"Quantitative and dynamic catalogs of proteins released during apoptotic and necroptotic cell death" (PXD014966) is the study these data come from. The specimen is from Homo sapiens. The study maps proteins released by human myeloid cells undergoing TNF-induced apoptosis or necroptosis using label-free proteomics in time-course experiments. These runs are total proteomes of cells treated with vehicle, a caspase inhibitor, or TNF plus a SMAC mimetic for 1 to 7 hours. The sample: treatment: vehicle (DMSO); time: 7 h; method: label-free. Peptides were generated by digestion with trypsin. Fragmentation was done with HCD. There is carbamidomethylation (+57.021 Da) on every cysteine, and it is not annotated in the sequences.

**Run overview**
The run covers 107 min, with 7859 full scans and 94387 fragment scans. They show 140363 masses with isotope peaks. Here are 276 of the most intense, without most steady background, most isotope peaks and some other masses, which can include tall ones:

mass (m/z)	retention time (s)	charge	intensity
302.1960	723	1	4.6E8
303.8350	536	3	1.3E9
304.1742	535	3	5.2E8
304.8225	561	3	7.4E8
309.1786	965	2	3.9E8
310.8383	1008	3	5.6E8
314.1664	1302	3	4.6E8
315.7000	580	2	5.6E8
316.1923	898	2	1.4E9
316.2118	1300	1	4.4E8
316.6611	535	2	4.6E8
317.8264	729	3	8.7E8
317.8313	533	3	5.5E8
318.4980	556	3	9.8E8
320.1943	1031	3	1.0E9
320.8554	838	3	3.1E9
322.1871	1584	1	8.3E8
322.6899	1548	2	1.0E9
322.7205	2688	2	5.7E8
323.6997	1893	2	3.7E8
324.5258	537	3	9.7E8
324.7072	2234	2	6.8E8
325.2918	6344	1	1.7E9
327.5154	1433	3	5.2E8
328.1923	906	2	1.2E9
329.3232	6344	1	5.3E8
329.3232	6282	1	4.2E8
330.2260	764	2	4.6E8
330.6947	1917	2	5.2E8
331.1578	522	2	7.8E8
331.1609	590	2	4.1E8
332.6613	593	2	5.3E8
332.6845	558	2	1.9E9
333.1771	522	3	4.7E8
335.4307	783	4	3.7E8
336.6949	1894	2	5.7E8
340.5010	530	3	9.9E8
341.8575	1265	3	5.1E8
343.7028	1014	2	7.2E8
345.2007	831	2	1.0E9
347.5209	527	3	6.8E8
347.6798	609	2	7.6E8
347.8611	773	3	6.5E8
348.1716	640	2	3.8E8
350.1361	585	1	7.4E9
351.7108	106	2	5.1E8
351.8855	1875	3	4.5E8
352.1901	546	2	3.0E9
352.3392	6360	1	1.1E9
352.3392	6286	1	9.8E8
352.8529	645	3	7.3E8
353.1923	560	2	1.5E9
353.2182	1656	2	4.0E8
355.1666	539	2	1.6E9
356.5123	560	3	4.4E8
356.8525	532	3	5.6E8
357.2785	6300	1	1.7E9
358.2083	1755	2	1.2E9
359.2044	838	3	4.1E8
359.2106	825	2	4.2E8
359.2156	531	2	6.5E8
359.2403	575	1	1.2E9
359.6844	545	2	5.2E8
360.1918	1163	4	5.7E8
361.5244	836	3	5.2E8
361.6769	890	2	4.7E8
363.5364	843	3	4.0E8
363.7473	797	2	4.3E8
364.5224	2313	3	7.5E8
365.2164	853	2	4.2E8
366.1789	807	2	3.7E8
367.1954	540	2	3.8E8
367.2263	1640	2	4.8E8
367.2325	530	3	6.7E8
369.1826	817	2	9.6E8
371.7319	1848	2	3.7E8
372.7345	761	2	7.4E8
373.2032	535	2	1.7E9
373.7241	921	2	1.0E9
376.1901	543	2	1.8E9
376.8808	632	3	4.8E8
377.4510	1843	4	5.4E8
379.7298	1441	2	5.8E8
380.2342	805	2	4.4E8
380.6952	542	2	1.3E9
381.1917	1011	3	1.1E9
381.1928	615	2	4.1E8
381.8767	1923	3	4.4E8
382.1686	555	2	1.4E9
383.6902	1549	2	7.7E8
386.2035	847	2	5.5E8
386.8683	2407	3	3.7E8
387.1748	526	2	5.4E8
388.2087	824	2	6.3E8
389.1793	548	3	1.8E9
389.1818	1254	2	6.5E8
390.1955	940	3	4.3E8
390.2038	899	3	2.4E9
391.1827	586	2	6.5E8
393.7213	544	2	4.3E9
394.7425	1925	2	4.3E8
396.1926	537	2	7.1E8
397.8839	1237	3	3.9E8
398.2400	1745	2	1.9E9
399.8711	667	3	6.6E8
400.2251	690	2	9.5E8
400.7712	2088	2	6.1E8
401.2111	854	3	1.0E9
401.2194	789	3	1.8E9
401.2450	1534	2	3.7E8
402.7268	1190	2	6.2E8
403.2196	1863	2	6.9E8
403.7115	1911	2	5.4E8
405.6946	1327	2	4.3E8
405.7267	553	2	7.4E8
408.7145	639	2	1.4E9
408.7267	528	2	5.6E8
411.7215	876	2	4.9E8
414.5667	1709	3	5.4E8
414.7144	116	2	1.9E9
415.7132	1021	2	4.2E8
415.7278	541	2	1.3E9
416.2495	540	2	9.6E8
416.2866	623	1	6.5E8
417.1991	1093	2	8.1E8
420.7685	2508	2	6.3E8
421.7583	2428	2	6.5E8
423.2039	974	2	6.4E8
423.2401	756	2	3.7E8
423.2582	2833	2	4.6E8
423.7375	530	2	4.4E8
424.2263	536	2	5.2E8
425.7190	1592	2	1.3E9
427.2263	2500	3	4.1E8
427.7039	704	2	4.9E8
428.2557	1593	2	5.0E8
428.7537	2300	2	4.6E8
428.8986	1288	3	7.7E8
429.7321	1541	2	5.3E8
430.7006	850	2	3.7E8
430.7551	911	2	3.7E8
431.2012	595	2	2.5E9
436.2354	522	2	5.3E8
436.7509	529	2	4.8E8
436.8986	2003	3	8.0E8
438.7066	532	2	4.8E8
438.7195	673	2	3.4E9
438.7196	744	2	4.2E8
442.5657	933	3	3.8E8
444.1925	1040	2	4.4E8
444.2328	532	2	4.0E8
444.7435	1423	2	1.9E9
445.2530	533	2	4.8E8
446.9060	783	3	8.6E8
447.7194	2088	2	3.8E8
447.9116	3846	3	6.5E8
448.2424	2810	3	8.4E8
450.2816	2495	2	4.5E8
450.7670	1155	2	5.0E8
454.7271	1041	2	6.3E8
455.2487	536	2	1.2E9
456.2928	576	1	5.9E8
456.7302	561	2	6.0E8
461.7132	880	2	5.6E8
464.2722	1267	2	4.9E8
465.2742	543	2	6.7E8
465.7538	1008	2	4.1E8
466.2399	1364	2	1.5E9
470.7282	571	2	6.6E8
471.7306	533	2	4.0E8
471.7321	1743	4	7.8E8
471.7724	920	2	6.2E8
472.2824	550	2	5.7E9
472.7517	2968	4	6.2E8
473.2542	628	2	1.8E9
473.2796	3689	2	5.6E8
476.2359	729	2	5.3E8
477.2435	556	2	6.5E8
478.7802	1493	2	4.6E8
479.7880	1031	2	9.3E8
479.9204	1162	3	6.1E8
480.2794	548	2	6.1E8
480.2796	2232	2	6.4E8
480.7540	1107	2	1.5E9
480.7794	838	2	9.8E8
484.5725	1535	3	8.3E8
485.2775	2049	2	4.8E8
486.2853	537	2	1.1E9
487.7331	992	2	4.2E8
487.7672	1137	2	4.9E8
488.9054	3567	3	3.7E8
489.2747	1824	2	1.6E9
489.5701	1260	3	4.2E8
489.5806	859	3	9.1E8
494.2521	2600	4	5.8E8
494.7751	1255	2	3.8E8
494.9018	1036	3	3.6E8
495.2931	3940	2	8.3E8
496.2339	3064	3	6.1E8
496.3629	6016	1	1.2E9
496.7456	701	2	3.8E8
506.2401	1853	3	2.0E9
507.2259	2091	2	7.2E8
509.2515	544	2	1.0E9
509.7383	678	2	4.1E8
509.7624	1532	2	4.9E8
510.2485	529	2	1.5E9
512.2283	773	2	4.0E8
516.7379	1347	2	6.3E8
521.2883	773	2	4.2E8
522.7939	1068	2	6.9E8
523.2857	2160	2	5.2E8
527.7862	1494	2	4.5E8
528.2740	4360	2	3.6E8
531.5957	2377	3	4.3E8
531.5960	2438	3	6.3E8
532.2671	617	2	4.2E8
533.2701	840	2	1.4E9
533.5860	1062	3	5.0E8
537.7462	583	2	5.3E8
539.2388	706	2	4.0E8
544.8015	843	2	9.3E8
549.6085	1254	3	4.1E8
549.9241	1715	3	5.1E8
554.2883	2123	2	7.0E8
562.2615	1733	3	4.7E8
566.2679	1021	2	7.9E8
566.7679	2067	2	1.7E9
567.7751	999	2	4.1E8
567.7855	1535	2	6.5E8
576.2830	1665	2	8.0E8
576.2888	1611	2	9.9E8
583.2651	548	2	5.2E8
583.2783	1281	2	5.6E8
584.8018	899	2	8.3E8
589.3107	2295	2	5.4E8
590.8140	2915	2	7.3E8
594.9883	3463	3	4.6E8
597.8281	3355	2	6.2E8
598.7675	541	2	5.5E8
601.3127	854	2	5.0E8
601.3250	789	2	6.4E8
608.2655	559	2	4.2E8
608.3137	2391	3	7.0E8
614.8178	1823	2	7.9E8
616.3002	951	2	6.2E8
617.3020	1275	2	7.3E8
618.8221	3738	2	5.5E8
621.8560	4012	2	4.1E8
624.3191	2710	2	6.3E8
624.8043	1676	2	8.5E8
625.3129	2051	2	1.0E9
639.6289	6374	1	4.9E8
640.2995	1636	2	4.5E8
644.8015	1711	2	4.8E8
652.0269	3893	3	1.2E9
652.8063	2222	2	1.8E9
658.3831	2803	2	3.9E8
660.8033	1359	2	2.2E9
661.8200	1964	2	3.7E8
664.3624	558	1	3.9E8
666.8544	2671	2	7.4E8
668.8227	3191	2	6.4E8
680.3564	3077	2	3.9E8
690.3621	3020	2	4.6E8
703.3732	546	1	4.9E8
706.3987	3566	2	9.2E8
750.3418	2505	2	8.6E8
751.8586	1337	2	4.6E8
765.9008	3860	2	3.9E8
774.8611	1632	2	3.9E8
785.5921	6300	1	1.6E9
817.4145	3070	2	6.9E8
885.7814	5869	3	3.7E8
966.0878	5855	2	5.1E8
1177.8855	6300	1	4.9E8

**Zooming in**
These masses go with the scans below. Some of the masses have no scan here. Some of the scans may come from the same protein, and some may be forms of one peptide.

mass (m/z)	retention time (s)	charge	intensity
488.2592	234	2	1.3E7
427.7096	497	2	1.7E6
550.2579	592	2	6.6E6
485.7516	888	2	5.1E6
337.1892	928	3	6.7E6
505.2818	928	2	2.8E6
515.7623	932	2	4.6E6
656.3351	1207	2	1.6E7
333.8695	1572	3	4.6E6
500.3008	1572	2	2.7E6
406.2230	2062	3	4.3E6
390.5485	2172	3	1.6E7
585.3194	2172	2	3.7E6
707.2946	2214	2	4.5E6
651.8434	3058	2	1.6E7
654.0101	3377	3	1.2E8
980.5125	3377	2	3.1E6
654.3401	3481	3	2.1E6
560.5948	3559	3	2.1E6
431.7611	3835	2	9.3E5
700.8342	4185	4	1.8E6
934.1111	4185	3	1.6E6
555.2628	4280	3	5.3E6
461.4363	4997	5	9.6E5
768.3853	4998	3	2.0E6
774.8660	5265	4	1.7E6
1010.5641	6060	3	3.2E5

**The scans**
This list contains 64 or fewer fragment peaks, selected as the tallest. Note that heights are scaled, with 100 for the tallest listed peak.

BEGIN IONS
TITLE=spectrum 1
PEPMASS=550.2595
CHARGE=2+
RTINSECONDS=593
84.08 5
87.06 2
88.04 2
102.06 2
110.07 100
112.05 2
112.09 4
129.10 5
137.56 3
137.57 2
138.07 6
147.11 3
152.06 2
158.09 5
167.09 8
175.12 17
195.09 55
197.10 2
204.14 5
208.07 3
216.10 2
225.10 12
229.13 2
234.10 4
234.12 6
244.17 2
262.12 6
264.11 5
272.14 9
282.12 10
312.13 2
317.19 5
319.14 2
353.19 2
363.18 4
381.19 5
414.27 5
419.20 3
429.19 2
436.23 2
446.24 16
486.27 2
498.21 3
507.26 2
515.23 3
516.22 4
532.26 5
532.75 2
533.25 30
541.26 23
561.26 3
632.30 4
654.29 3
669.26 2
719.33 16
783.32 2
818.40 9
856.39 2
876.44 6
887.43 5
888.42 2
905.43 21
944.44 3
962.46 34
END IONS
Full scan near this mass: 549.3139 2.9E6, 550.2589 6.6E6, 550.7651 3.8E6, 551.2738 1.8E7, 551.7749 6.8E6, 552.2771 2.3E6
Best match: HGSVSADEAAR [99%]
From: Ceroid-lipofuscinosis neuronal protein 6 (CLN6, Q9NWW5)
Fragment ions: 88.04 [Imm-D], 102.06 [Imm-E], 110.07 [Imm-H], 112.09 [Imm-R-NH3], 158.09 [y1-NH3], 167.09 [a2], 175.12 [y1], 195.09 [b2], 229.13 [y2-NH3], 264.11 [b3-H2O], 282.12 [b3], 317.19 [y3], 353.19 [a4], 363.18 [b4-H2O], 381.19 [b4], 446.24 [y4], 541.26 [precursor-H2O(2+)], 561.26 [y5], 632.30 [y6], 654.29 [b7], 719.33 [y7], 783.32 [b8], 818.40 [y8], 887.43 [y9-H2O], 905.43 [y9], 944.44 [y10-H2O], 962.46 [y10]

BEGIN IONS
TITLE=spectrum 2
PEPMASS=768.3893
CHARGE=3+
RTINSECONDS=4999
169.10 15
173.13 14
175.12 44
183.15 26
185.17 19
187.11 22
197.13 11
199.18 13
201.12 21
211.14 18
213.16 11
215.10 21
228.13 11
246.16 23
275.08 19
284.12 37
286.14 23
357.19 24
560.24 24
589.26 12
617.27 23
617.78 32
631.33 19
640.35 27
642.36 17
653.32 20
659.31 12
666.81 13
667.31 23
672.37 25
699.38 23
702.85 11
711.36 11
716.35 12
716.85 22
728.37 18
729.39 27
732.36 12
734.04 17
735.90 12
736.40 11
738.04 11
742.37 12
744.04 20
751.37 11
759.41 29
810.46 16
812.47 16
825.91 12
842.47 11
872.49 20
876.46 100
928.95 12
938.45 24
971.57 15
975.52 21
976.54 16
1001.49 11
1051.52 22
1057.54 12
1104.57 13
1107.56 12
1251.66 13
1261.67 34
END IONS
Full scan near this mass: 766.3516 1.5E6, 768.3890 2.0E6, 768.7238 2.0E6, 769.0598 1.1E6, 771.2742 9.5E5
Best match: LLSRPQDALEGVVLSPSLEAR, carrying an iron(III) ion in place of three protons (+52.911 Da) at an undetermined site [40%]
From: ATPase family AAA domain-containing protein 3A (ATAD3A, Q9NVI7), if the peptide is right
Fragment ions: 175.12 [y1], 199.18 [a2], 246.16 [y2], 357.19 [y3-H2O], 617.27 [b11(2+)], 617.78 [b11(2+)+i], 666.81 [b12(2+)], 672.37 [y6], 702.85 [y13-H2O(2+)], 716.35 [b13(2+)], 742.37 [y7-NH3], 759.41 [y7], 810.46 [b7], 872.49 [y8], 971.57 [y9], 976.54 [b9-H2O]

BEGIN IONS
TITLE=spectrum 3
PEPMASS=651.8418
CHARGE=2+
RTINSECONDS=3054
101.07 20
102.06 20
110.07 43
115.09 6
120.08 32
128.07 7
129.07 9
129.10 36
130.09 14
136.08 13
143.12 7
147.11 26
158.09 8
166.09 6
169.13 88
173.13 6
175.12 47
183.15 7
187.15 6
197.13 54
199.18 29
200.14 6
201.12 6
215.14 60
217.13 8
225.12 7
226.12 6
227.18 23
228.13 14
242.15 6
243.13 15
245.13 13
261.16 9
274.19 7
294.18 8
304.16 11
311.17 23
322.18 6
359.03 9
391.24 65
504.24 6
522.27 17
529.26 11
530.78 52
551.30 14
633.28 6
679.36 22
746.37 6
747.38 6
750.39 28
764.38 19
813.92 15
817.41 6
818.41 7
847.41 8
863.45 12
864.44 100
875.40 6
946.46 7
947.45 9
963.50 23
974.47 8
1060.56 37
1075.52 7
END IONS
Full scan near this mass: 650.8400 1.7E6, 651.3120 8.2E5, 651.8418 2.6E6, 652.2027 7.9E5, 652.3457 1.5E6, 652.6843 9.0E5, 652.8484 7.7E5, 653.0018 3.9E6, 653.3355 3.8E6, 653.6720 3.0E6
Best match: ELPVNAQNYVR [99%]
From: Adenylosuccinate synthetase isozyme 2 (ADSS2, P30520)
Fragment ions: 101.07 [Imm-Q], 102.06 [a1], 136.08 [Imm-Y], 158.09 [y1-NH3], 169.13 [int PV-CO], 175.12 [y1], 197.13 [int PV], 215.14 [a2], 225.12 [b2-H2O], 243.13 [b2], 274.19 [y2], 311.17 [int PVN], 322.18 [b3-H2O], 522.27 [y9-NH3(2+)], 530.78 [y9(2+)], 551.30 [y4], 679.36 [y5], 750.39 [y6], 847.41 [y7-NH3], 864.44 [y7], 963.50 [y8], 1060.56 [y9]

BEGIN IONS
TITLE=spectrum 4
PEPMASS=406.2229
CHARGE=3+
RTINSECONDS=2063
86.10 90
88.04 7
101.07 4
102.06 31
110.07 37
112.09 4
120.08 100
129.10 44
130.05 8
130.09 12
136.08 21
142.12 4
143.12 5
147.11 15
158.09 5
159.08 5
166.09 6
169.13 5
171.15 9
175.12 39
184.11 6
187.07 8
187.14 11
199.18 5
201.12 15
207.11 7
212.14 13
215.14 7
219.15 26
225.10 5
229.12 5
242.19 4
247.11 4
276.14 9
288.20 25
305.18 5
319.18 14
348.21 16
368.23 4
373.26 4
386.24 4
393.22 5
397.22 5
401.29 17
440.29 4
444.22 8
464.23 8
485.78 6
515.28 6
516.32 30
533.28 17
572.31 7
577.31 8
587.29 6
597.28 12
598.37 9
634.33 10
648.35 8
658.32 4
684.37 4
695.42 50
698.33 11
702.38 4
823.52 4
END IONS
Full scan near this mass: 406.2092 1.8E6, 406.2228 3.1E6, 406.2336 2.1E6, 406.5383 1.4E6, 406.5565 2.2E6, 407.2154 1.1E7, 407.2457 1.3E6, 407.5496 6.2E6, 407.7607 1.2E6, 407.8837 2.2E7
Best match: KLGSEGEDLIR [99%]
From: Neutral amino acid transporter A (SLC1A4, P43007)
Fragment ions: 86.10 [Imm-L/I], 88.04 [Imm-D], 102.06 [Imm-E], 112.09 [Imm-R-NH3], 158.09 [y1-NH3], 175.12 [y1], 242.19 [b2], 288.20 [y2], 368.23 [b4-H2O], 386.24 [b4], 401.29 [y3], 515.28 [b5], 516.32 [y4], 572.31 [b6], 684.37 [y6-H2O], 702.38 [y6]
Probably co-isolated: FVM[Oxidation]KPPQVVR [z=3] - 373.26 [y3], 598.37 [y5], 695.42 [y6], 823.52 [y7]

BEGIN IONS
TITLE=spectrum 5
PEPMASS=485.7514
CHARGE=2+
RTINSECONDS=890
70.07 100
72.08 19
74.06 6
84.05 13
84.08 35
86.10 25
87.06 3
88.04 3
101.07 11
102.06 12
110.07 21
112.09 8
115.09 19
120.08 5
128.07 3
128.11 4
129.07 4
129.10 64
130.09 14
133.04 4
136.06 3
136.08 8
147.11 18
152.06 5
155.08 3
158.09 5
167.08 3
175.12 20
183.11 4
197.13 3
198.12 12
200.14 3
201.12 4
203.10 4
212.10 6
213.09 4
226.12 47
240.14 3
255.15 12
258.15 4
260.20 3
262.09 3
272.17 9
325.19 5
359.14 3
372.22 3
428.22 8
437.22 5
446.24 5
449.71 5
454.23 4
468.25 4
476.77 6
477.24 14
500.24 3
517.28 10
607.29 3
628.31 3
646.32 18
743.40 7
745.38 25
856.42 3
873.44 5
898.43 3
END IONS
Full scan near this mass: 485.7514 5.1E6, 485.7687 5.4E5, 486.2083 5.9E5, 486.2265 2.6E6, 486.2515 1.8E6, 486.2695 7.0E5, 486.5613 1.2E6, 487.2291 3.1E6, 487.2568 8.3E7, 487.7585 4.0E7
Best match: PQVEASSPR [99%]
From: Serine/threonine-protein kinase Nek9 (NEK9, Q8TD19)
Fragment ions: 70.07 [Imm-P], 72.08 [Imm-V], 84.05 [Imm-E-H2O], 101.07 [Imm-Q], 102.06 [Imm-E], 112.09 [Imm-R-NH3], 158.09 [y1-NH3], 175.12 [y1], 198.12 [a2], 226.12 [b2], 255.15 [y2-NH3], 272.17 [y2], 325.19 [b3], 437.22 [y8(2+)], 446.24 [y4], 454.23 [b4], 477.24 [precursor-NH3(2+)], 517.28 [y5], 646.32 [y6], 745.38 [y7], 856.42 [y8-NH3], 873.44 [y8]

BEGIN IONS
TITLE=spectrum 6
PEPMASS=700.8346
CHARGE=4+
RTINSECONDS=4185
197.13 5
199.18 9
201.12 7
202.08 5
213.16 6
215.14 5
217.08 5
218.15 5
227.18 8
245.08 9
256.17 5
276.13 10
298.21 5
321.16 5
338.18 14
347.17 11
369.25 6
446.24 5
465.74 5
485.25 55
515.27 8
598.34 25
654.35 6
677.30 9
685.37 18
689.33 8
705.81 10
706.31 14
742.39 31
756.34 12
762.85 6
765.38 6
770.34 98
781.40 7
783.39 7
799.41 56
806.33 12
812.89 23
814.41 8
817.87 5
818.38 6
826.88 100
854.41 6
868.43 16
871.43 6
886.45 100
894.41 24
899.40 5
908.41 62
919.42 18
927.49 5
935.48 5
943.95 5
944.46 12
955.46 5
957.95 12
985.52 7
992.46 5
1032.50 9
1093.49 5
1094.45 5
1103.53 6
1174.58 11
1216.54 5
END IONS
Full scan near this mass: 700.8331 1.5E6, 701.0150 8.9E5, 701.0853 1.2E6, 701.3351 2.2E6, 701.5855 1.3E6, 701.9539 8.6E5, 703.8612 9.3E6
Best match: GAFAVAHEATTCHGEIYVSGGSLFYR [99%]
From: Kelch repeat and BTB domain-containing protein 11 (KBTBD11, O94819)
Fragment ions: 201.12 [int SL], 202.08 [int SGG], 276.13 [b3], 321.16 [y2-NH3], 338.18 [y2], 347.17 [b4], 446.24 [b5], 485.25 [y3], 598.34 [y4], 654.35 [b7], 677.30 [b13(2+)], 685.37 [y5], 705.81 [b14(2+)], 706.31 [b14(2+)+i], 742.39 [y6], 770.34 [b15(2+)], 781.40 [y7-H2O], 783.39 [b8], 799.41 [y7], 817.87 [b16-H2O(2+)], 818.38 [b16-H2O(2+)+i], 826.88 [b16(2+)], 854.41 [b9], 868.43 [y8-H2O], 886.45 [y8], 899.40 [b17-H2O(2+)], 908.41 [b17(2+)], 955.46 [b10], 957.95 [b18(2+)], 985.52 [y9], 992.46 [b19-H2O(2+)], 1216.54 [b12]

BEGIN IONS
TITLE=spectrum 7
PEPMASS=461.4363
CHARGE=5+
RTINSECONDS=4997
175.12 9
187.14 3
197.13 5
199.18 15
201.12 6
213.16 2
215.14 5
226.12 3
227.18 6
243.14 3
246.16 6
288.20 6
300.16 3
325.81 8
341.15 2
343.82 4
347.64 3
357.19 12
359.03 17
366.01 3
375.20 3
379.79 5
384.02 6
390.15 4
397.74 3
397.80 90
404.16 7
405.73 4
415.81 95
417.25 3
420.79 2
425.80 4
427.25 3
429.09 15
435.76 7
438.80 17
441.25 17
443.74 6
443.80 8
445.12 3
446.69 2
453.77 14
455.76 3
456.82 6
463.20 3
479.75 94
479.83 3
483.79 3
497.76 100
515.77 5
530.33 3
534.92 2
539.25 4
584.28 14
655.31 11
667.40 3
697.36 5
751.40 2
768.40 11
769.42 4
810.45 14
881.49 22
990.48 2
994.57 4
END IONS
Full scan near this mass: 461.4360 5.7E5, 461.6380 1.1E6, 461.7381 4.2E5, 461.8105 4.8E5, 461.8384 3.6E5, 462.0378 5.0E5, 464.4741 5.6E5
Best match: LLSRPQDALEGVVLSPSLEAR + an iron(III) ion in place of three protons (+52.911 Da) (site open) [40%]
From: ATPase family AAA domain-containing protein 3A (ATAD3A, Q9NVI7), if the peptide is right
Fragment ions: 175.12 [y1], 199.18 [a2], 227.18 [b2], 246.16 [y2], 405.73 [b7(2+)], 441.25 [b8(2+)], 463.20 [y8(2+)], 810.45 [b7], 881.49 [b8], 994.57 [b9]

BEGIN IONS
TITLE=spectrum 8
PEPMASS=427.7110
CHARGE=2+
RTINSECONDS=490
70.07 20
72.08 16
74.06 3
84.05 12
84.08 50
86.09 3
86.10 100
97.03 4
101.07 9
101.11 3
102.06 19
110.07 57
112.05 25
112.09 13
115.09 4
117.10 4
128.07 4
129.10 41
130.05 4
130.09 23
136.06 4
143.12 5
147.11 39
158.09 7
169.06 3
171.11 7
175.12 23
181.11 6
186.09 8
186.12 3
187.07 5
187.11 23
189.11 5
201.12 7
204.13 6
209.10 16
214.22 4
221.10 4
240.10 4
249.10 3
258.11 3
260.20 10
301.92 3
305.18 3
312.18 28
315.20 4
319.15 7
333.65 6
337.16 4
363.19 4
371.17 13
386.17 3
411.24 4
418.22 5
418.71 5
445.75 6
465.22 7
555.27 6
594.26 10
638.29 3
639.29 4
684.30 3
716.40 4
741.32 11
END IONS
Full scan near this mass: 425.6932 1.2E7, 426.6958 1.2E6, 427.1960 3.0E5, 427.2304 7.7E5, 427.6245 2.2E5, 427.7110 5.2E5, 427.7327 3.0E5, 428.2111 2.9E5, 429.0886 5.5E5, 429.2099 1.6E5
Best match: IGEQDHR [95%]
From: BCL2/adenovirus E1B 19 kDa protein-interacting protein 2 (BNIP2, Q12982)
Fragment ions: 84.05 [Imm-E-H2O], 86.10 [Imm-L/I], 101.07 [Imm-Q], 102.06 [Imm-E], 110.07 [Imm-H], 112.09 [Imm-R-NH3], 143.12 [a2], 158.09 [y1-NH3], 171.11 [b2], 175.12 [y1], 312.18 [y2], 333.65 [y5-H2O(2+)], 371.17 [y6(2+)], 418.71 [precursor-H2O(2+)], 555.27 [y4], 684.30 [y5], 741.32 [y6]
Probably co-isolated: HAQQELK [z=2] - 147.11 [y1], 209.10 [b2], 260.20 [y2], 337.16 [b3], 465.22 [b4], 594.26 [b5], 716.40 [y6]

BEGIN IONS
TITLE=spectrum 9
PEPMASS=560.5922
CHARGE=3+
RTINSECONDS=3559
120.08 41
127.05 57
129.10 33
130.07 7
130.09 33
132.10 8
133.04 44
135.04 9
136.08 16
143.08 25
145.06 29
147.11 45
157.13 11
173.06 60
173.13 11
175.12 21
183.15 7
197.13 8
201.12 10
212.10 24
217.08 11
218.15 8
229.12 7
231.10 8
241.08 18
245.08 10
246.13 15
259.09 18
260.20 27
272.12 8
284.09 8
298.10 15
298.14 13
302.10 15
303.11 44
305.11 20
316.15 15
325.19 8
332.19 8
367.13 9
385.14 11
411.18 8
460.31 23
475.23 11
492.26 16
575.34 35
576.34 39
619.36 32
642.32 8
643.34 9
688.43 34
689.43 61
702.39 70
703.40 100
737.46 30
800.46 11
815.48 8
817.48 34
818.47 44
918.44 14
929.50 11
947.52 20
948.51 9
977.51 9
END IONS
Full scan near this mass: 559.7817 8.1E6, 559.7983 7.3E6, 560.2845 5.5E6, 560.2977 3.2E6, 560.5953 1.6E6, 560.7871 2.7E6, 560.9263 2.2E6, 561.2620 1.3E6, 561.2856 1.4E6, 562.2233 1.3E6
Best match: AALCHFCIDM[Oxidation]LNAK [90%]
From: Alpha-soluble NSF attachment protein (NAPA, P54920)
Fragment ions: 120.08 [Imm-F], 129.10 [y1-H2O], 130.09 [y1-NH3], 133.04 [Imm-C(cam)], 143.08 [b2], 147.11 [y1], 201.12 [y2-NH3], 218.15 [y2], 332.19 [y3], 643.34 [y6-CH4SO]
Probably co-isolated: AACLPLPGYR [z=2] - 175.12 [y1], 303.11 [b3], 492.26 [y4], 702.39 [y6], 815.48 [y7]

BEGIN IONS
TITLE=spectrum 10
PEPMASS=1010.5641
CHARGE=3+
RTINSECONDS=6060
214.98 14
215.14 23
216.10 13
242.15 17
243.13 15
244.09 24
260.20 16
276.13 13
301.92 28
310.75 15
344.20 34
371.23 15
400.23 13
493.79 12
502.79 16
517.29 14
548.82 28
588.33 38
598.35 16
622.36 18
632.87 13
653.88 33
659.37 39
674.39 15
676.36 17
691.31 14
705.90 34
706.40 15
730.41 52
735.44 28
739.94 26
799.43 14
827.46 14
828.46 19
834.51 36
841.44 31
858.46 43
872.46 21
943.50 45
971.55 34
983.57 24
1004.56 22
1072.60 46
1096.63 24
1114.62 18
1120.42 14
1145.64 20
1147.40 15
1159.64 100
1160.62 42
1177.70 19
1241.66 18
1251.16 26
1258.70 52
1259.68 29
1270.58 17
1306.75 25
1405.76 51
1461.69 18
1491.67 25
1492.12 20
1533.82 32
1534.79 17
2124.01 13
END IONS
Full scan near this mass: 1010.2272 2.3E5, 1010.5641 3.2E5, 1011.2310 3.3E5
Best match: LTFPPATALALVSTIQFVSTLQAAAQELK [99%]
From: 2-(3-amino-3-carboxypropyl)histidine synthase subunit 1 (DPH1, Q9BZG8)
Fragment ions: 215.14 [b2], 242.15 [int IQ], 243.13 [int EL], 260.20 [y2], 276.13 [int QF], 344.20 [b3-H2O], 371.23 [y3-H2O], 517.29 [y4], 588.33 [y5], 659.37 [y6], 730.41 [y7], 799.43 [b8], 841.44 [y8-NH3], 858.46 [y8], 971.55 [y9], 983.57 [b10], 1004.56 [precursor-H2O(3+)], 1072.60 [y10], 1096.63 [b11], 1159.64 [y11], 1177.70 [b12-H2O], 1241.66 [y12-NH3], 1258.70 [y12], 1405.76 [y13], 1533.82 [y14]

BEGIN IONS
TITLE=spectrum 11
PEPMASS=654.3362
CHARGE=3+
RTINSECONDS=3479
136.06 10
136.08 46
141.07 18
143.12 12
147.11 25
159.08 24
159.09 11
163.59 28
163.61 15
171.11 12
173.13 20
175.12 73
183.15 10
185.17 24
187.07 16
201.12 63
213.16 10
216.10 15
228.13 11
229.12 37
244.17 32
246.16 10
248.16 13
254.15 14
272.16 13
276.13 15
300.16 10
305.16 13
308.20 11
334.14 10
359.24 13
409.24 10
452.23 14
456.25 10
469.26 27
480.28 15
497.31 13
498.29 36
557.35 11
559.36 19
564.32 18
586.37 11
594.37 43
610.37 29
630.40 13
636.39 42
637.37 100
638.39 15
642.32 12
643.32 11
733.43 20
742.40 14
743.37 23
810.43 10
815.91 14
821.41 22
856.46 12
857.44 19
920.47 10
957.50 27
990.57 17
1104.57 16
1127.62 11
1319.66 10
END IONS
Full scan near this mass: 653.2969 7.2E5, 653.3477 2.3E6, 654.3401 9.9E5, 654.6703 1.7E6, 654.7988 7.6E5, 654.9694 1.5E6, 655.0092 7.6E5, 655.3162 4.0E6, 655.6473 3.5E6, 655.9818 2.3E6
Best match: VQ[Deamidated]ASLAANTFTITGHAETK [98%]
From: Transcription factor BTF3 (BTF3, P20290)
Fragment ions: 147.11 [y1], 201.12 [a2], 229.12 [b2], 248.16 [y2], 272.16 [a3], 300.16 [b3], 642.32 [y6], 743.37 [y7], 856.46 [y8], 857.44 [b9], 957.50 [y9], 1104.57 [y10], 1319.66 [y12]

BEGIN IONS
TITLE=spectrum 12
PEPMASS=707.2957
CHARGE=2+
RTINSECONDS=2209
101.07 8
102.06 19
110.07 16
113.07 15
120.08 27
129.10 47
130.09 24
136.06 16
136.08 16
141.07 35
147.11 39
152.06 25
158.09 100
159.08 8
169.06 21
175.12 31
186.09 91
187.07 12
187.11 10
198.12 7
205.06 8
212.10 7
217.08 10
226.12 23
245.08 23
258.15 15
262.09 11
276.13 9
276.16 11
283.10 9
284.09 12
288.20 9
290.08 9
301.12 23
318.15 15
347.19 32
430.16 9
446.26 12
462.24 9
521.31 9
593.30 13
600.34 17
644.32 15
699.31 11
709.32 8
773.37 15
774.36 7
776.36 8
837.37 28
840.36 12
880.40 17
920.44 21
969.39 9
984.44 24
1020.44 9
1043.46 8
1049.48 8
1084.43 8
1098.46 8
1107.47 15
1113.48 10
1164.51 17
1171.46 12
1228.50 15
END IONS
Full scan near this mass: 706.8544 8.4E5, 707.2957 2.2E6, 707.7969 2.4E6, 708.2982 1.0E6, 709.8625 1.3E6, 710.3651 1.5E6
Best match: NADEFEDM[Oxidation]VAEK [99%]
From: Large ribosomal subunit protein uL16 (RPL10, P27635)
Fragment ions: 102.06 [Imm-E], 120.08 [Imm-F], 129.10 [y1-H2O], 130.09 [y1-NH3], 147.11 [y1], 158.09 [a2], 159.08 [int AD-CO], 169.06 [b2-NH3], 186.09 [b2], 187.07 [int AD], 217.08 [int DE-CO], 245.08 [int DE], 258.15 [y2-H2O], 276.16 [y2], 283.10 [b3-H2O], 284.09 [b3-NH3], 301.12 [b3], 318.15 [int M[Oxidation]VA], 347.19 [y3], 430.16 [b4], 446.26 [y4], 593.30 [y5], 644.32 [y6-CH4SO], 773.37 [y7-CH4SO], 837.37 [y7], 920.44 [y8-CH4SO], 984.44 [y8], 1049.48 [y9-CH4SO], 1113.48 [y9], 1164.51 [y10-CH4SO], 1228.50 [y10]

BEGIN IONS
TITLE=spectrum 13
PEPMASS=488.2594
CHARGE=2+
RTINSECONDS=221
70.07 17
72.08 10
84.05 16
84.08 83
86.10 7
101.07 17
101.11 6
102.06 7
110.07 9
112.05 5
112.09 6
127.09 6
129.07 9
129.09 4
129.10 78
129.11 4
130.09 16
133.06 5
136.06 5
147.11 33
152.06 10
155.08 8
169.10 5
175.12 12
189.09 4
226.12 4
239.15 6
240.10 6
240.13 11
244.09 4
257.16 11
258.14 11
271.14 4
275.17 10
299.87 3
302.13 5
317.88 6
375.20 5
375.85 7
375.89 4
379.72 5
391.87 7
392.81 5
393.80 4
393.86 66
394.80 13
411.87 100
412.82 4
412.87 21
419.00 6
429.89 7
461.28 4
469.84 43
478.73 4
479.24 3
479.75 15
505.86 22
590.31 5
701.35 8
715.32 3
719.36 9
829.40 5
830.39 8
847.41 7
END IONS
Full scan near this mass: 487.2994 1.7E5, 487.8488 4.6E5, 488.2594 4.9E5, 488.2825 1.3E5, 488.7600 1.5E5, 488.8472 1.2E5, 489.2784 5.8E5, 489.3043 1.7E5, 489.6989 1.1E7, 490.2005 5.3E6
Best match: KQEESVQK [99%]
From: ATPase family AAA domain-containing protein 3A (ATAD3A, Q9NVI7) (or a close relative)
Fragment ions: 72.08 [Imm-V], 84.05 [Imm-E-H2O], 84.08 [Imm-K-NH3], 101.07 [Imm-Q], 101.11 [a1], 102.06 [Imm-E], 129.10 [y1-H2O], 130.09 [y1-NH3], 147.11 [y1], 239.15 [b2-H2O], 240.13 [b2-NH3], 257.16 [b2], 258.14 [y2-NH3], 275.17 [y2], 461.28 [y4], 479.75 [precursor-NH3(2+)], 590.31 [y5], 701.35 [b6], 719.36 [y6], 829.40 [b7], 830.39 [y7-NH3], 847.41 [y7]

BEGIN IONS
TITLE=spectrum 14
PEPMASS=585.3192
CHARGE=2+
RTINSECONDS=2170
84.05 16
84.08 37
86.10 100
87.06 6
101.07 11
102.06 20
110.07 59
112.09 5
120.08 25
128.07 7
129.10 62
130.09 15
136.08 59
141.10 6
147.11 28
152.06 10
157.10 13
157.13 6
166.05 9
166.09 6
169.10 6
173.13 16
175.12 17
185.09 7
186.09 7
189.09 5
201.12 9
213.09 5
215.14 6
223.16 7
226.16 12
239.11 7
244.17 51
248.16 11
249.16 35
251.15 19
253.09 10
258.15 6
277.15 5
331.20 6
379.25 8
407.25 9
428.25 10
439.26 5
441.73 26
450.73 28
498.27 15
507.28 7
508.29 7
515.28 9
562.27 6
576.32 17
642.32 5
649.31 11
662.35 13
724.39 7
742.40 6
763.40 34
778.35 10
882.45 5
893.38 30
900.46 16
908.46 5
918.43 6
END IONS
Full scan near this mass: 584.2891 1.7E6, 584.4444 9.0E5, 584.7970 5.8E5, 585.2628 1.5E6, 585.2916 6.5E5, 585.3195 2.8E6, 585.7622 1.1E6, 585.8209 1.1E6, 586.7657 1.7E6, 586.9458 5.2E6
Best match: GVLHTFSPSPK [99%]
From: Transcriptional repressor p66-alpha (GATAD2A, Q86YP4)
Fragment ions: 84.08 [Imm-K-NH3], 86.10 [Imm-L/I], 110.07 [Imm-H], 120.08 [Imm-F], 129.10 [a2], 130.09 [y1-NH3], 147.11 [y1], 157.10 [b2], 185.09 [int SP], 223.16 [int LH-CO], 226.16 [y2-H2O], 239.11 [int HT], 244.17 [y2], 251.15 [int LH], 258.15 [y5(2+)], 331.20 [y3], 379.25 [a4], 407.25 [b4], 428.25 [y4], 441.73 [y8-H2O(2+)], 450.73 [y8(2+)], 498.27 [y9-H2O(2+)], 507.28 [y9(2+)], 508.29 [b5], 515.28 [y5], 576.32 [precursor-H2O(2+)], 662.35 [y6], 724.39 [b7-H2O], 742.40 [b7], 763.40 [y7], 882.45 [y8-H2O], 900.46 [y8], 908.46 [b9-H2O]

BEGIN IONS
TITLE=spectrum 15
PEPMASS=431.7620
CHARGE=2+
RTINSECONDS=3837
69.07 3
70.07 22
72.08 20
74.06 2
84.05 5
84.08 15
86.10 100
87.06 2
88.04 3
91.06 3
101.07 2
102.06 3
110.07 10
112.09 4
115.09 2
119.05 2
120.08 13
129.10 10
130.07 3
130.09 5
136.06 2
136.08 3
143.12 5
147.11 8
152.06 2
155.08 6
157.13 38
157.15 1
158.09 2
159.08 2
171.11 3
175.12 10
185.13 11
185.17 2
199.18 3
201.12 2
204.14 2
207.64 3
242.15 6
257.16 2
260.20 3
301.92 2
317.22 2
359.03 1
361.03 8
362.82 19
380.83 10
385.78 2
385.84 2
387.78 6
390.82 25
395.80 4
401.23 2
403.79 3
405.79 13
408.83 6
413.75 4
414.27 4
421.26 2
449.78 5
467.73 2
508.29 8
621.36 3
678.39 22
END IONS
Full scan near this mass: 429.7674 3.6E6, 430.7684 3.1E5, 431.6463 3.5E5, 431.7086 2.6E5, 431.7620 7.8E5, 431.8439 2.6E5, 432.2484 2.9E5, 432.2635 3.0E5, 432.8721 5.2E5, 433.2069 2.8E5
Best match: ALGLSFVR [98%]
From: 2-(3-amino-3-carboxypropyl)histidine synthase subunit 1 (DPH1, Q9BZG8)
Fragment ions: 72.08 [Imm-V], 86.10 [Imm-L/I], 112.09 [Imm-R-NH3], 120.08 [Imm-F], 143.12 [int LG-CO], 157.13 [a2], 158.09 [y1-NH3], 171.11 [int LG], 175.12 [y1], 185.13 [b2], 201.12 [int LS], 242.15 [b3], 257.16 [y2-NH3], 421.26 [y3], 508.29 [y4], 678.39 [y6]

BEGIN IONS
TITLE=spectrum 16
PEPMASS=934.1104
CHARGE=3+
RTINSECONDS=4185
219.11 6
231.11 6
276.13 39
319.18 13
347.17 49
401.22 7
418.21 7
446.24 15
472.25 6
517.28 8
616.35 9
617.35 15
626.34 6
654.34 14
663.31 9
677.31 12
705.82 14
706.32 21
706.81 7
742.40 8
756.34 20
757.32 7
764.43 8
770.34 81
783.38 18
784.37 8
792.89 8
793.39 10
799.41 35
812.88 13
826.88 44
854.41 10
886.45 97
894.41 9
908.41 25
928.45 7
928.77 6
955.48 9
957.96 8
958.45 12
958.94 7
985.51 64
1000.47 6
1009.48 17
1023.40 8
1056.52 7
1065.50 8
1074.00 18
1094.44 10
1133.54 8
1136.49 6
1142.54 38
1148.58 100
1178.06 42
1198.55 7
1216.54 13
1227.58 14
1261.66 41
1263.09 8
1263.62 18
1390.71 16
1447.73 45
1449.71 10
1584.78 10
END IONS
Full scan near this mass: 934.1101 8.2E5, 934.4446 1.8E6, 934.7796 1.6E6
The same neutral mass as scan 6, in a different charge state and at about the same time. Shared peaks include scan 6's b15(2+), b16(2+), b17(2+), b18(2+), y6, y7, y8 and y9.
Best match: GAFAVAHEATTCHGEIYVSGGSLFYR [99%]
From: Kelch repeat and BTB domain-containing protein 11 (KBTBD11, O94819)
Fragment ions: 219.11 [int AF], 276.13 [b3], 319.18 [a4], 347.17 [b4], 446.24 [b5], 517.28 [b6], 626.34 [a7], 654.34 [b7], 677.31 [b13(2+)], 705.82 [b14(2+)], 706.32 [b14(2+)+i], 742.40 [y6], 770.34 [b15(2+)], 783.38 [b8], 784.37 [y14-NH3(2+)], 792.89 [y14(2+)], 793.39 [y14(2+)+i], 799.41 [y7], 826.88 [b16(2+)], 854.41 [b9], 886.45 [y8], 908.41 [b17(2+)], 955.48 [b10], 957.96 [b18(2+)], 958.45 [b18(2+)+i], 985.51 [y9], 1000.47 [y18-H2O(2+)], 1009.48 [y18(2+)], 1056.52 [b11], 1065.50 [y19-NH3(2+)], 1074.00 [y19(2+)], 1133.54 [y20-H2O(2+)], 1142.54 [y20(2+)], 1148.58 [y10], 1178.06 [y21(2+)], 1198.55 [b12-H2O], 1216.54 [b12], 1227.58 [y22(2+)], 1261.66 [y11], 1263.09 [y23(2+)], 1390.71 [y12], 1447.73 [y13], 1584.78 [y14]

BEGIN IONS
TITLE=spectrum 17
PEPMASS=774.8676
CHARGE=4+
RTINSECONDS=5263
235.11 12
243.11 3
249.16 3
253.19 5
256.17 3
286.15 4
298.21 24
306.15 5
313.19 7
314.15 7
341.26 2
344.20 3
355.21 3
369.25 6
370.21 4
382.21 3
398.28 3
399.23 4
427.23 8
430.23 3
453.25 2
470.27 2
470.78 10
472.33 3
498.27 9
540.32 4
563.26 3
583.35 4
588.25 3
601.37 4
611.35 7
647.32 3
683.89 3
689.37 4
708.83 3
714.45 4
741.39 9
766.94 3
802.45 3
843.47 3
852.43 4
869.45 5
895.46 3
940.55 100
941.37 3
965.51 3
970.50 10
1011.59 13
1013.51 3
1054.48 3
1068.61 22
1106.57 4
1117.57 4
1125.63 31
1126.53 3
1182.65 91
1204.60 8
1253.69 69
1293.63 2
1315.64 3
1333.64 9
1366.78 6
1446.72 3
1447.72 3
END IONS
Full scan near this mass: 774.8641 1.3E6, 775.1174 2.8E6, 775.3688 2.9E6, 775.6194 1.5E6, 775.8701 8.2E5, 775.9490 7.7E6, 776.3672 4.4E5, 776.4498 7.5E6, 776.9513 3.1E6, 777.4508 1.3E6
Best match: AYAANSHQGQM[Oxidation]LAQYIESFTQGSIEAHK [90%]
From: Dipeptidyl peptidase 3 (DPP3, Q9NY33)
Fragment ions: 235.11 [b2], 306.15 [b3], 355.21 [y3], 588.25 [b11(2+)], 741.39 [y7], 852.43 [y8-NH3], 869.45 [y8], 970.50 [y9], 1117.57 [y10], 1204.60 [y11], 1315.64 [y12-H2O], 1333.64 [y12], 1446.72 [y13], 1447.72 [y13+i]

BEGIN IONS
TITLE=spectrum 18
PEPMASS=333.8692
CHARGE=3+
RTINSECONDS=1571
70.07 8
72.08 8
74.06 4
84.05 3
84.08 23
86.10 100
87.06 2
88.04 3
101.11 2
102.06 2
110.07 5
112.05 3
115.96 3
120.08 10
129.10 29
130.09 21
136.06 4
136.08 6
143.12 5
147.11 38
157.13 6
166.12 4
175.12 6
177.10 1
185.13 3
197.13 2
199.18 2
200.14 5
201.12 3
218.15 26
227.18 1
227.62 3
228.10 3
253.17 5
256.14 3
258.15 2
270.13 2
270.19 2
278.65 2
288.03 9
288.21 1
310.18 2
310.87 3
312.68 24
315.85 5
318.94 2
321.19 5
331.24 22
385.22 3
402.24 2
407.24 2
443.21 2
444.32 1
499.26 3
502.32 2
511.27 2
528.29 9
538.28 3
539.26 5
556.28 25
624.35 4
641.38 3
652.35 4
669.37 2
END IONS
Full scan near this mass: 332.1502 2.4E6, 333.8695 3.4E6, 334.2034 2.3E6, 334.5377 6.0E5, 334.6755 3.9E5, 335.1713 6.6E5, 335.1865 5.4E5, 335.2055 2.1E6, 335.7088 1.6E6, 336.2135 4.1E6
Best match: LRDNGLLAK [99%]
From: Ornithine aminotransferase, mitochondrial (OAT, P04181)
Fragment ions: 74.06 [y1(2+)], 84.08 [Imm-K-NH3], 86.10 [Imm-L/I], 87.06 [Imm-N], 88.04 [Imm-D], 101.11 [Imm-K], 129.10 [y1-H2O], 130.09 [y1-NH3], 147.11 [y1], 157.13 [int LA-CO], 166.12 [y3(2+)], 185.13 [int LA], 199.18 [int LL-CO], 200.14 [y2-H2O], 201.12 [y2-NH3], 218.15 [y2], 227.18 [int LL], 253.17 [b2-NH3], 270.13 [b5-NH3(2+)], 270.19 [b2], 278.65 [b5(2+)], 331.24 [y3], 385.22 [b3], 444.32 [y4], 499.26 [b4], 528.29 [a5], 538.28 [b5-H2O], 539.26 [b5-NH3], 556.28 [b5], 641.38 [a6], 652.35 [b6-NH3], 669.37 [b6]

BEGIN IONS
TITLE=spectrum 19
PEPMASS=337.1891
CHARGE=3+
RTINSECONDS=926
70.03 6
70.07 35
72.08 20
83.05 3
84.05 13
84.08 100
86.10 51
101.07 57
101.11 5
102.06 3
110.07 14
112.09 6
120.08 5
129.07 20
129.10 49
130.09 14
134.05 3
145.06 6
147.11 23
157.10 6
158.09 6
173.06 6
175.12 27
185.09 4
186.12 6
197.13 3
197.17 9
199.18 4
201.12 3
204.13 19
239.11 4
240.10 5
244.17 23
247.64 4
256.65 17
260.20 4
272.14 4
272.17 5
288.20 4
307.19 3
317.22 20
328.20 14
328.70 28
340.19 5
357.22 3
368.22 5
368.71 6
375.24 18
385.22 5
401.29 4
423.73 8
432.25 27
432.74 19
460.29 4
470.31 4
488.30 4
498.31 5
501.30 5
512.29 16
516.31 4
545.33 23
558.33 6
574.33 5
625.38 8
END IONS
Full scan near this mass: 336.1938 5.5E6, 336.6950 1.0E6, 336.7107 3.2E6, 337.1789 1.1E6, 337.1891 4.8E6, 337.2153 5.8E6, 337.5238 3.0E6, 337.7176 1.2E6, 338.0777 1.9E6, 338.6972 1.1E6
Best match: GAQQIHSIR [99%]
From: Transcriptional repressor p66-alpha (GATAD2A, Q86YP4)
Fragment ions: 84.05 [Imm-Q-NH3], 86.10 [Imm-L/I], 101.07 [a2], 110.07 [Imm-H], 112.09 [Imm-R-NH3], 129.07 [b2], 158.09 [y1-NH3], 175.12 [y1], 239.11 [b3-H2O], 240.10 [b3-NH3], 247.64 [y4-H2O(2+)], 256.65 [y4(2+)], 288.20 [y2], 368.22 [y6-H2O(2+)], 368.71 [y6-NH3(2+)], 375.24 [y3], 432.25 [y7-H2O(2+)], 432.74 [y7-NH3(2+)], 512.29 [y4], 625.38 [y5]

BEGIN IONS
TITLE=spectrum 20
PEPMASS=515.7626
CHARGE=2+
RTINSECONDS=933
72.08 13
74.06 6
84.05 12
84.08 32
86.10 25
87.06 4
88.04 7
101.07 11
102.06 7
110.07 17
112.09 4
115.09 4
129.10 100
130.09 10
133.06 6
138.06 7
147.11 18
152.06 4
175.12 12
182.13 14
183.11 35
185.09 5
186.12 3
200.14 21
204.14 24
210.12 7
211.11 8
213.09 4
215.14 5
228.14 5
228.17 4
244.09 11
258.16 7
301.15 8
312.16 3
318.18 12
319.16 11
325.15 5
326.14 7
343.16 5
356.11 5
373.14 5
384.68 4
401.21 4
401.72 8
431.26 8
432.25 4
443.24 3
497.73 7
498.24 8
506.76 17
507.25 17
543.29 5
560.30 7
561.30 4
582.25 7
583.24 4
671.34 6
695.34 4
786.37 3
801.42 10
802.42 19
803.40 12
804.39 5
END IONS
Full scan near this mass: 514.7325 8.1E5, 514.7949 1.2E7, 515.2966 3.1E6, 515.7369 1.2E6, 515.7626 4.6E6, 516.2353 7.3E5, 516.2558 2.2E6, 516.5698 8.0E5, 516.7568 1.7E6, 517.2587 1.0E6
Best match: QVDQELNGK [99%]
From: BCL2/adenovirus E1B 19 kDa protein-interacting protein 2 (BNIP2, Q12982)
Fragment ions: 72.08 [Imm-V], 84.05 [Imm-E-H2O], 84.08 [Imm-K-NH3], 86.10 [Imm-L/I], 87.06 [Imm-N], 88.04 [Imm-D], 101.07 [a1], 102.06 [Imm-E], 129.10 [y1-H2O], 130.09 [y1-NH3], 147.11 [y1], 186.12 [y2-H2O], 200.14 [a2], 204.14 [y2], 210.12 [b2-H2O], 211.11 [b2-NH3], 228.14 [b2], 301.15 [y3-NH3], 318.18 [y3], 325.15 [b3-H2O], 326.14 [b3-NH3], 343.16 [b3], 373.14 [int DQE], 431.26 [y4], 506.76 [precursor-H2O(2+)], 507.25 [precursor-NH3(2+)], 560.30 [y5], 582.25 [b5-H2O], 583.24 [b5-NH3], 671.34 [y6-NH3], 695.34 [b6-H2O], 786.37 [y7-NH3], 803.40 [y7]

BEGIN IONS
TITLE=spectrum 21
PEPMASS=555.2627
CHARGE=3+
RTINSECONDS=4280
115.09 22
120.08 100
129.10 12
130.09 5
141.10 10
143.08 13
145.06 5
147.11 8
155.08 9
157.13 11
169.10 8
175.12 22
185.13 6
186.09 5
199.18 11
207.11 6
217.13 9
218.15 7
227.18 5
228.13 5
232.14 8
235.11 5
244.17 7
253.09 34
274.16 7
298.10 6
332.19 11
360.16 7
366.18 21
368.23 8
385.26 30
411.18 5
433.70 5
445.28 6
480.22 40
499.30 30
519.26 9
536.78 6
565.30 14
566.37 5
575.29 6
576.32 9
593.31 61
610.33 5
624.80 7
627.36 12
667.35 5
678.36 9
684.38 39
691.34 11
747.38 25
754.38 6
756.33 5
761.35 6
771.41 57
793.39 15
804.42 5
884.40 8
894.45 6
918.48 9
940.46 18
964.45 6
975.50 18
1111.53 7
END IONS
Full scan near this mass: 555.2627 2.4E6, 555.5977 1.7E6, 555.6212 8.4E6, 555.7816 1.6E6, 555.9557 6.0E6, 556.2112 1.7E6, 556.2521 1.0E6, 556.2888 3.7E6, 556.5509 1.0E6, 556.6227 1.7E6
Relative to scan 9, this peptide measures about 15.99 Da lighter. Shared peaks include scan 9's b2, y1, y2 and y3.
Best match: AALCHFCIDMLNAK [99%]
From: Alpha-soluble NSF attachment protein (NAPA, P54920)
Fragment ions: 115.09 [a2], 120.08 [Imm-F], 129.10 [y1-H2O], 130.09 [y1-NH3], 143.08 [b2], 147.11 [y1], 218.15 [y2], 332.19 [y3], 411.18 [int LCH], 445.28 [y4], 576.32 [y5], 624.80 [y10(2+)], 691.34 [y6], 761.35 [y12(2+)], 804.42 [y7], 964.45 [y8], 1111.53 [y9]

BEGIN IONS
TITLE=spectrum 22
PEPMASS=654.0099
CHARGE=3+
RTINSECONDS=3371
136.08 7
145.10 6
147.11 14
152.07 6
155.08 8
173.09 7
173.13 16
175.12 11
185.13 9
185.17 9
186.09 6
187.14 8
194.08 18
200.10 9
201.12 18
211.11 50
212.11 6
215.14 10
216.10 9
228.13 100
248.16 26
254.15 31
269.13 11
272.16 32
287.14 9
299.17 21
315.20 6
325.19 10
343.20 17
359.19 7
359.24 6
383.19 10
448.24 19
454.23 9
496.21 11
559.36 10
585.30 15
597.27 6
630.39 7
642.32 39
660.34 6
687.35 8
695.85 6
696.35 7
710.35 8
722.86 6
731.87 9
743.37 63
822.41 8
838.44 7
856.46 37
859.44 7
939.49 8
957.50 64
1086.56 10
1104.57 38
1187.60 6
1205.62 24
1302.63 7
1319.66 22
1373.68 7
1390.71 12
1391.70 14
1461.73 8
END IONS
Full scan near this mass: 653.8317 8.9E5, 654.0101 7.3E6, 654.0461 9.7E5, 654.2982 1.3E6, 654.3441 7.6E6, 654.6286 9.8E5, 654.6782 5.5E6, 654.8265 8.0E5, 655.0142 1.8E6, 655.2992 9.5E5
Compared with scan 11, the neutral mass is about 0.98 Da lighter. The peaks in common include that scan's y1, y2, y6, y7, y9 and y12. Shifted by that mass: scan 11's b2 to 228.13, b3 to 299.17, b9 to 856.46.
Best match: VQASLAANTFTITGHAETK [99%]
From: Transcription factor BTF3 (BTF3, P20290)
Fragment ions: 147.11 [y1], 173.13 [int SL-CO], 185.13 [int LA], 186.09 [int AN], 187.14 [int TI-CO], 200.10 [int QA], 201.12 [int SL], 211.11 [b2-NH3], 215.14 [int TI], 216.10 [int NT], 228.13 [b2], 248.16 [y2], 254.15 [int ASL-H2O], 269.13 [int QAS-H2O], 272.16 [int ASL], 287.14 [int QAS], 299.17 [b3], 343.20 [int ASLA], 359.19 [y3-H2O], 448.24 [y4], 585.30 [y5], 642.32 [y6], 660.34 [y12(2+)], 687.35 [y13-NH3(2+)], 695.85 [y13(2+)], 696.35 [y13(2+)+i], 722.86 [y14-NH3(2+)], 743.37 [y7], 838.44 [b9-H2O], 856.46 [b9], 939.49 [y9-H2O], 957.50 [y9], 1086.56 [b11-H2O], 1104.57 [b11], 1187.60 [y11-H2O], 1205.62 [y11], 1302.63 [y12-NH3], 1319.66 [y12], 1373.68 [y13-NH3], 1390.71 [y13], 1391.70 [y13+i], 1461.73 [y14]

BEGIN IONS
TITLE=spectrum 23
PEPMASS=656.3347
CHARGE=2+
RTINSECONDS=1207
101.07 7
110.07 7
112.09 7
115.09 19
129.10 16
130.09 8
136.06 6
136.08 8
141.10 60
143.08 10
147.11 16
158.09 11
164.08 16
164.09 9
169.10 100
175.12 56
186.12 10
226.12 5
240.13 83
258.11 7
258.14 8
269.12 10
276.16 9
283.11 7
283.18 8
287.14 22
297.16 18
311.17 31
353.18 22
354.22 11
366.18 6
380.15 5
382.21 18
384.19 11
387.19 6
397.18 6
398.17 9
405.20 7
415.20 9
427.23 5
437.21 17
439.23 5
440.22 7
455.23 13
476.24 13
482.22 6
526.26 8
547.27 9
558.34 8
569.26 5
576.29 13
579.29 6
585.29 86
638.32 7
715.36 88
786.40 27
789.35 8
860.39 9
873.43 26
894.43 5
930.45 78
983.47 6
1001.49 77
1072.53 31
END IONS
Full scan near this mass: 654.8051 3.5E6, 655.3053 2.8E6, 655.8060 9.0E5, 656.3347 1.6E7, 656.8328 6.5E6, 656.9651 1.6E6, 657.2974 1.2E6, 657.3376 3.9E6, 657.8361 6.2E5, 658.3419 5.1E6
Best match: AAPAQQTTQPGGGK [90%]
From: THUMP domain-containing protein 1 (THUMPD1, Q9NXG2)
Fragment ions: 101.07 [Imm-Q], 115.09 [a2], 129.10 [y1-H2O], 130.09 [y1-NH3], 143.08 [b2], 147.11 [y1], 186.12 [y2-H2O], 240.13 [b3], 269.12 [int PGGG], 283.18 [a4], 297.16 [int PAQ], 311.17 [b4], 384.19 [int TQPG], 439.23 [b5], 526.26 [y6-NH3], 576.29 [y12-H2O(2+)], 585.29 [y12(2+)], 873.43 [y9], 983.47 [y10-H2O], 1001.49 [y10], 1072.53 [y11]

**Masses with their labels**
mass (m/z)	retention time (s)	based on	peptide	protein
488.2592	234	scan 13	KQEESVQK	ATAD3A (or a close relative)
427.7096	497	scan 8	IGEQDHR	BNIP2
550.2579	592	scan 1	HGSVSADEAAR	CLN6
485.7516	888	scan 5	PQVEASSPR	NEK9
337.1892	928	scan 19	GAQQIHSIR	GATAD2A
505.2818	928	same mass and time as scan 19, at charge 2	GAQQIHSIR	GATAD2A
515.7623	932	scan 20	QVDQELNGK	BNIP2
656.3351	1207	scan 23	AAPAQQTTQPGGGK	THUMPD1
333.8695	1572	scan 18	LRDNGLLAK	OAT
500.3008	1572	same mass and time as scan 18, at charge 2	LRDNGLLAK	OAT
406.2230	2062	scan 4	KLGSEGEDLIR	SLC1A4
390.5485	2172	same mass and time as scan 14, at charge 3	GVLHTFSPSPK	GATAD2A
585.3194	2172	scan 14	GVLHTFSPSPK	GATAD2A
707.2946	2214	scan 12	NADEFEDM[Oxidation]VAEK	RPL10
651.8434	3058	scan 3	ELPVNAQNYVR	ADSS2
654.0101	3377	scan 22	VQASLAANTFTITGHAETK	BTF3
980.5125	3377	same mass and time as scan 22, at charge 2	VQASLAANTFTITGHAETK	BTF3
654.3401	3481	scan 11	VQ[Deamidated]ASLAANTFTITGHAETK	BTF3
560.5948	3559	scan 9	AALCHFCIDM[Oxidation]LNAK	NAPA
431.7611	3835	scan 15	ALGLSFVR	DPH1
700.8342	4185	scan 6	GAFAVAHEATTCHGEIYVSGGSLFYR	KBTBD11
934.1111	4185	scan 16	GAFAVAHEATTCHGEIYVSGGSLFYR	KBTBD11
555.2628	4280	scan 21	AALCHFCIDMLNAK	NAPA
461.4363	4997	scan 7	LLSRPQDALEGVVLSPSLEAR, carrying an iron(III) ion in place of three protons (+52.911 Da) at an undetermined site (only a guess)	ATAD3A, if the peptide is right
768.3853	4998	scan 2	LLSRPQDALEGVVLSPSLEAR + an iron(III) ion in place of three protons (+52.911 Da) (site open) (only a guess)	ATAD3A, if the peptide is right
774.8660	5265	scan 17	AYAANSHQGQM[Oxidation]LAQYIESFTQGSIEAHK	DPP3
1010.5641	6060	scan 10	LTFPPATALALVSTIQFVSTLQAAAQELK	DPH1

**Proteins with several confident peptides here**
- Scans 8 and 20: 2 peptides of BCL2/adenovirus E1B 19 kDa protein-interacting protein 2 (BNIP2, Q12982). These scans cover residues 135-141 and 298-306 of its 314 residues.
- Scans 10 and 15: 2 peptides of 2-(3-amino-3-carboxypropyl)histidine synthase subunit 1 (DPH1, Q9BZG8). These scans cover residues 165-193 and 310-317 of its 438 residues.
- Scans 14 and 19: 2 peptides of Transcriptional repressor p66-alpha (GATAD2A, Q86YP4). These scans cover residues 250-258 and 540-550 of its 633 residues.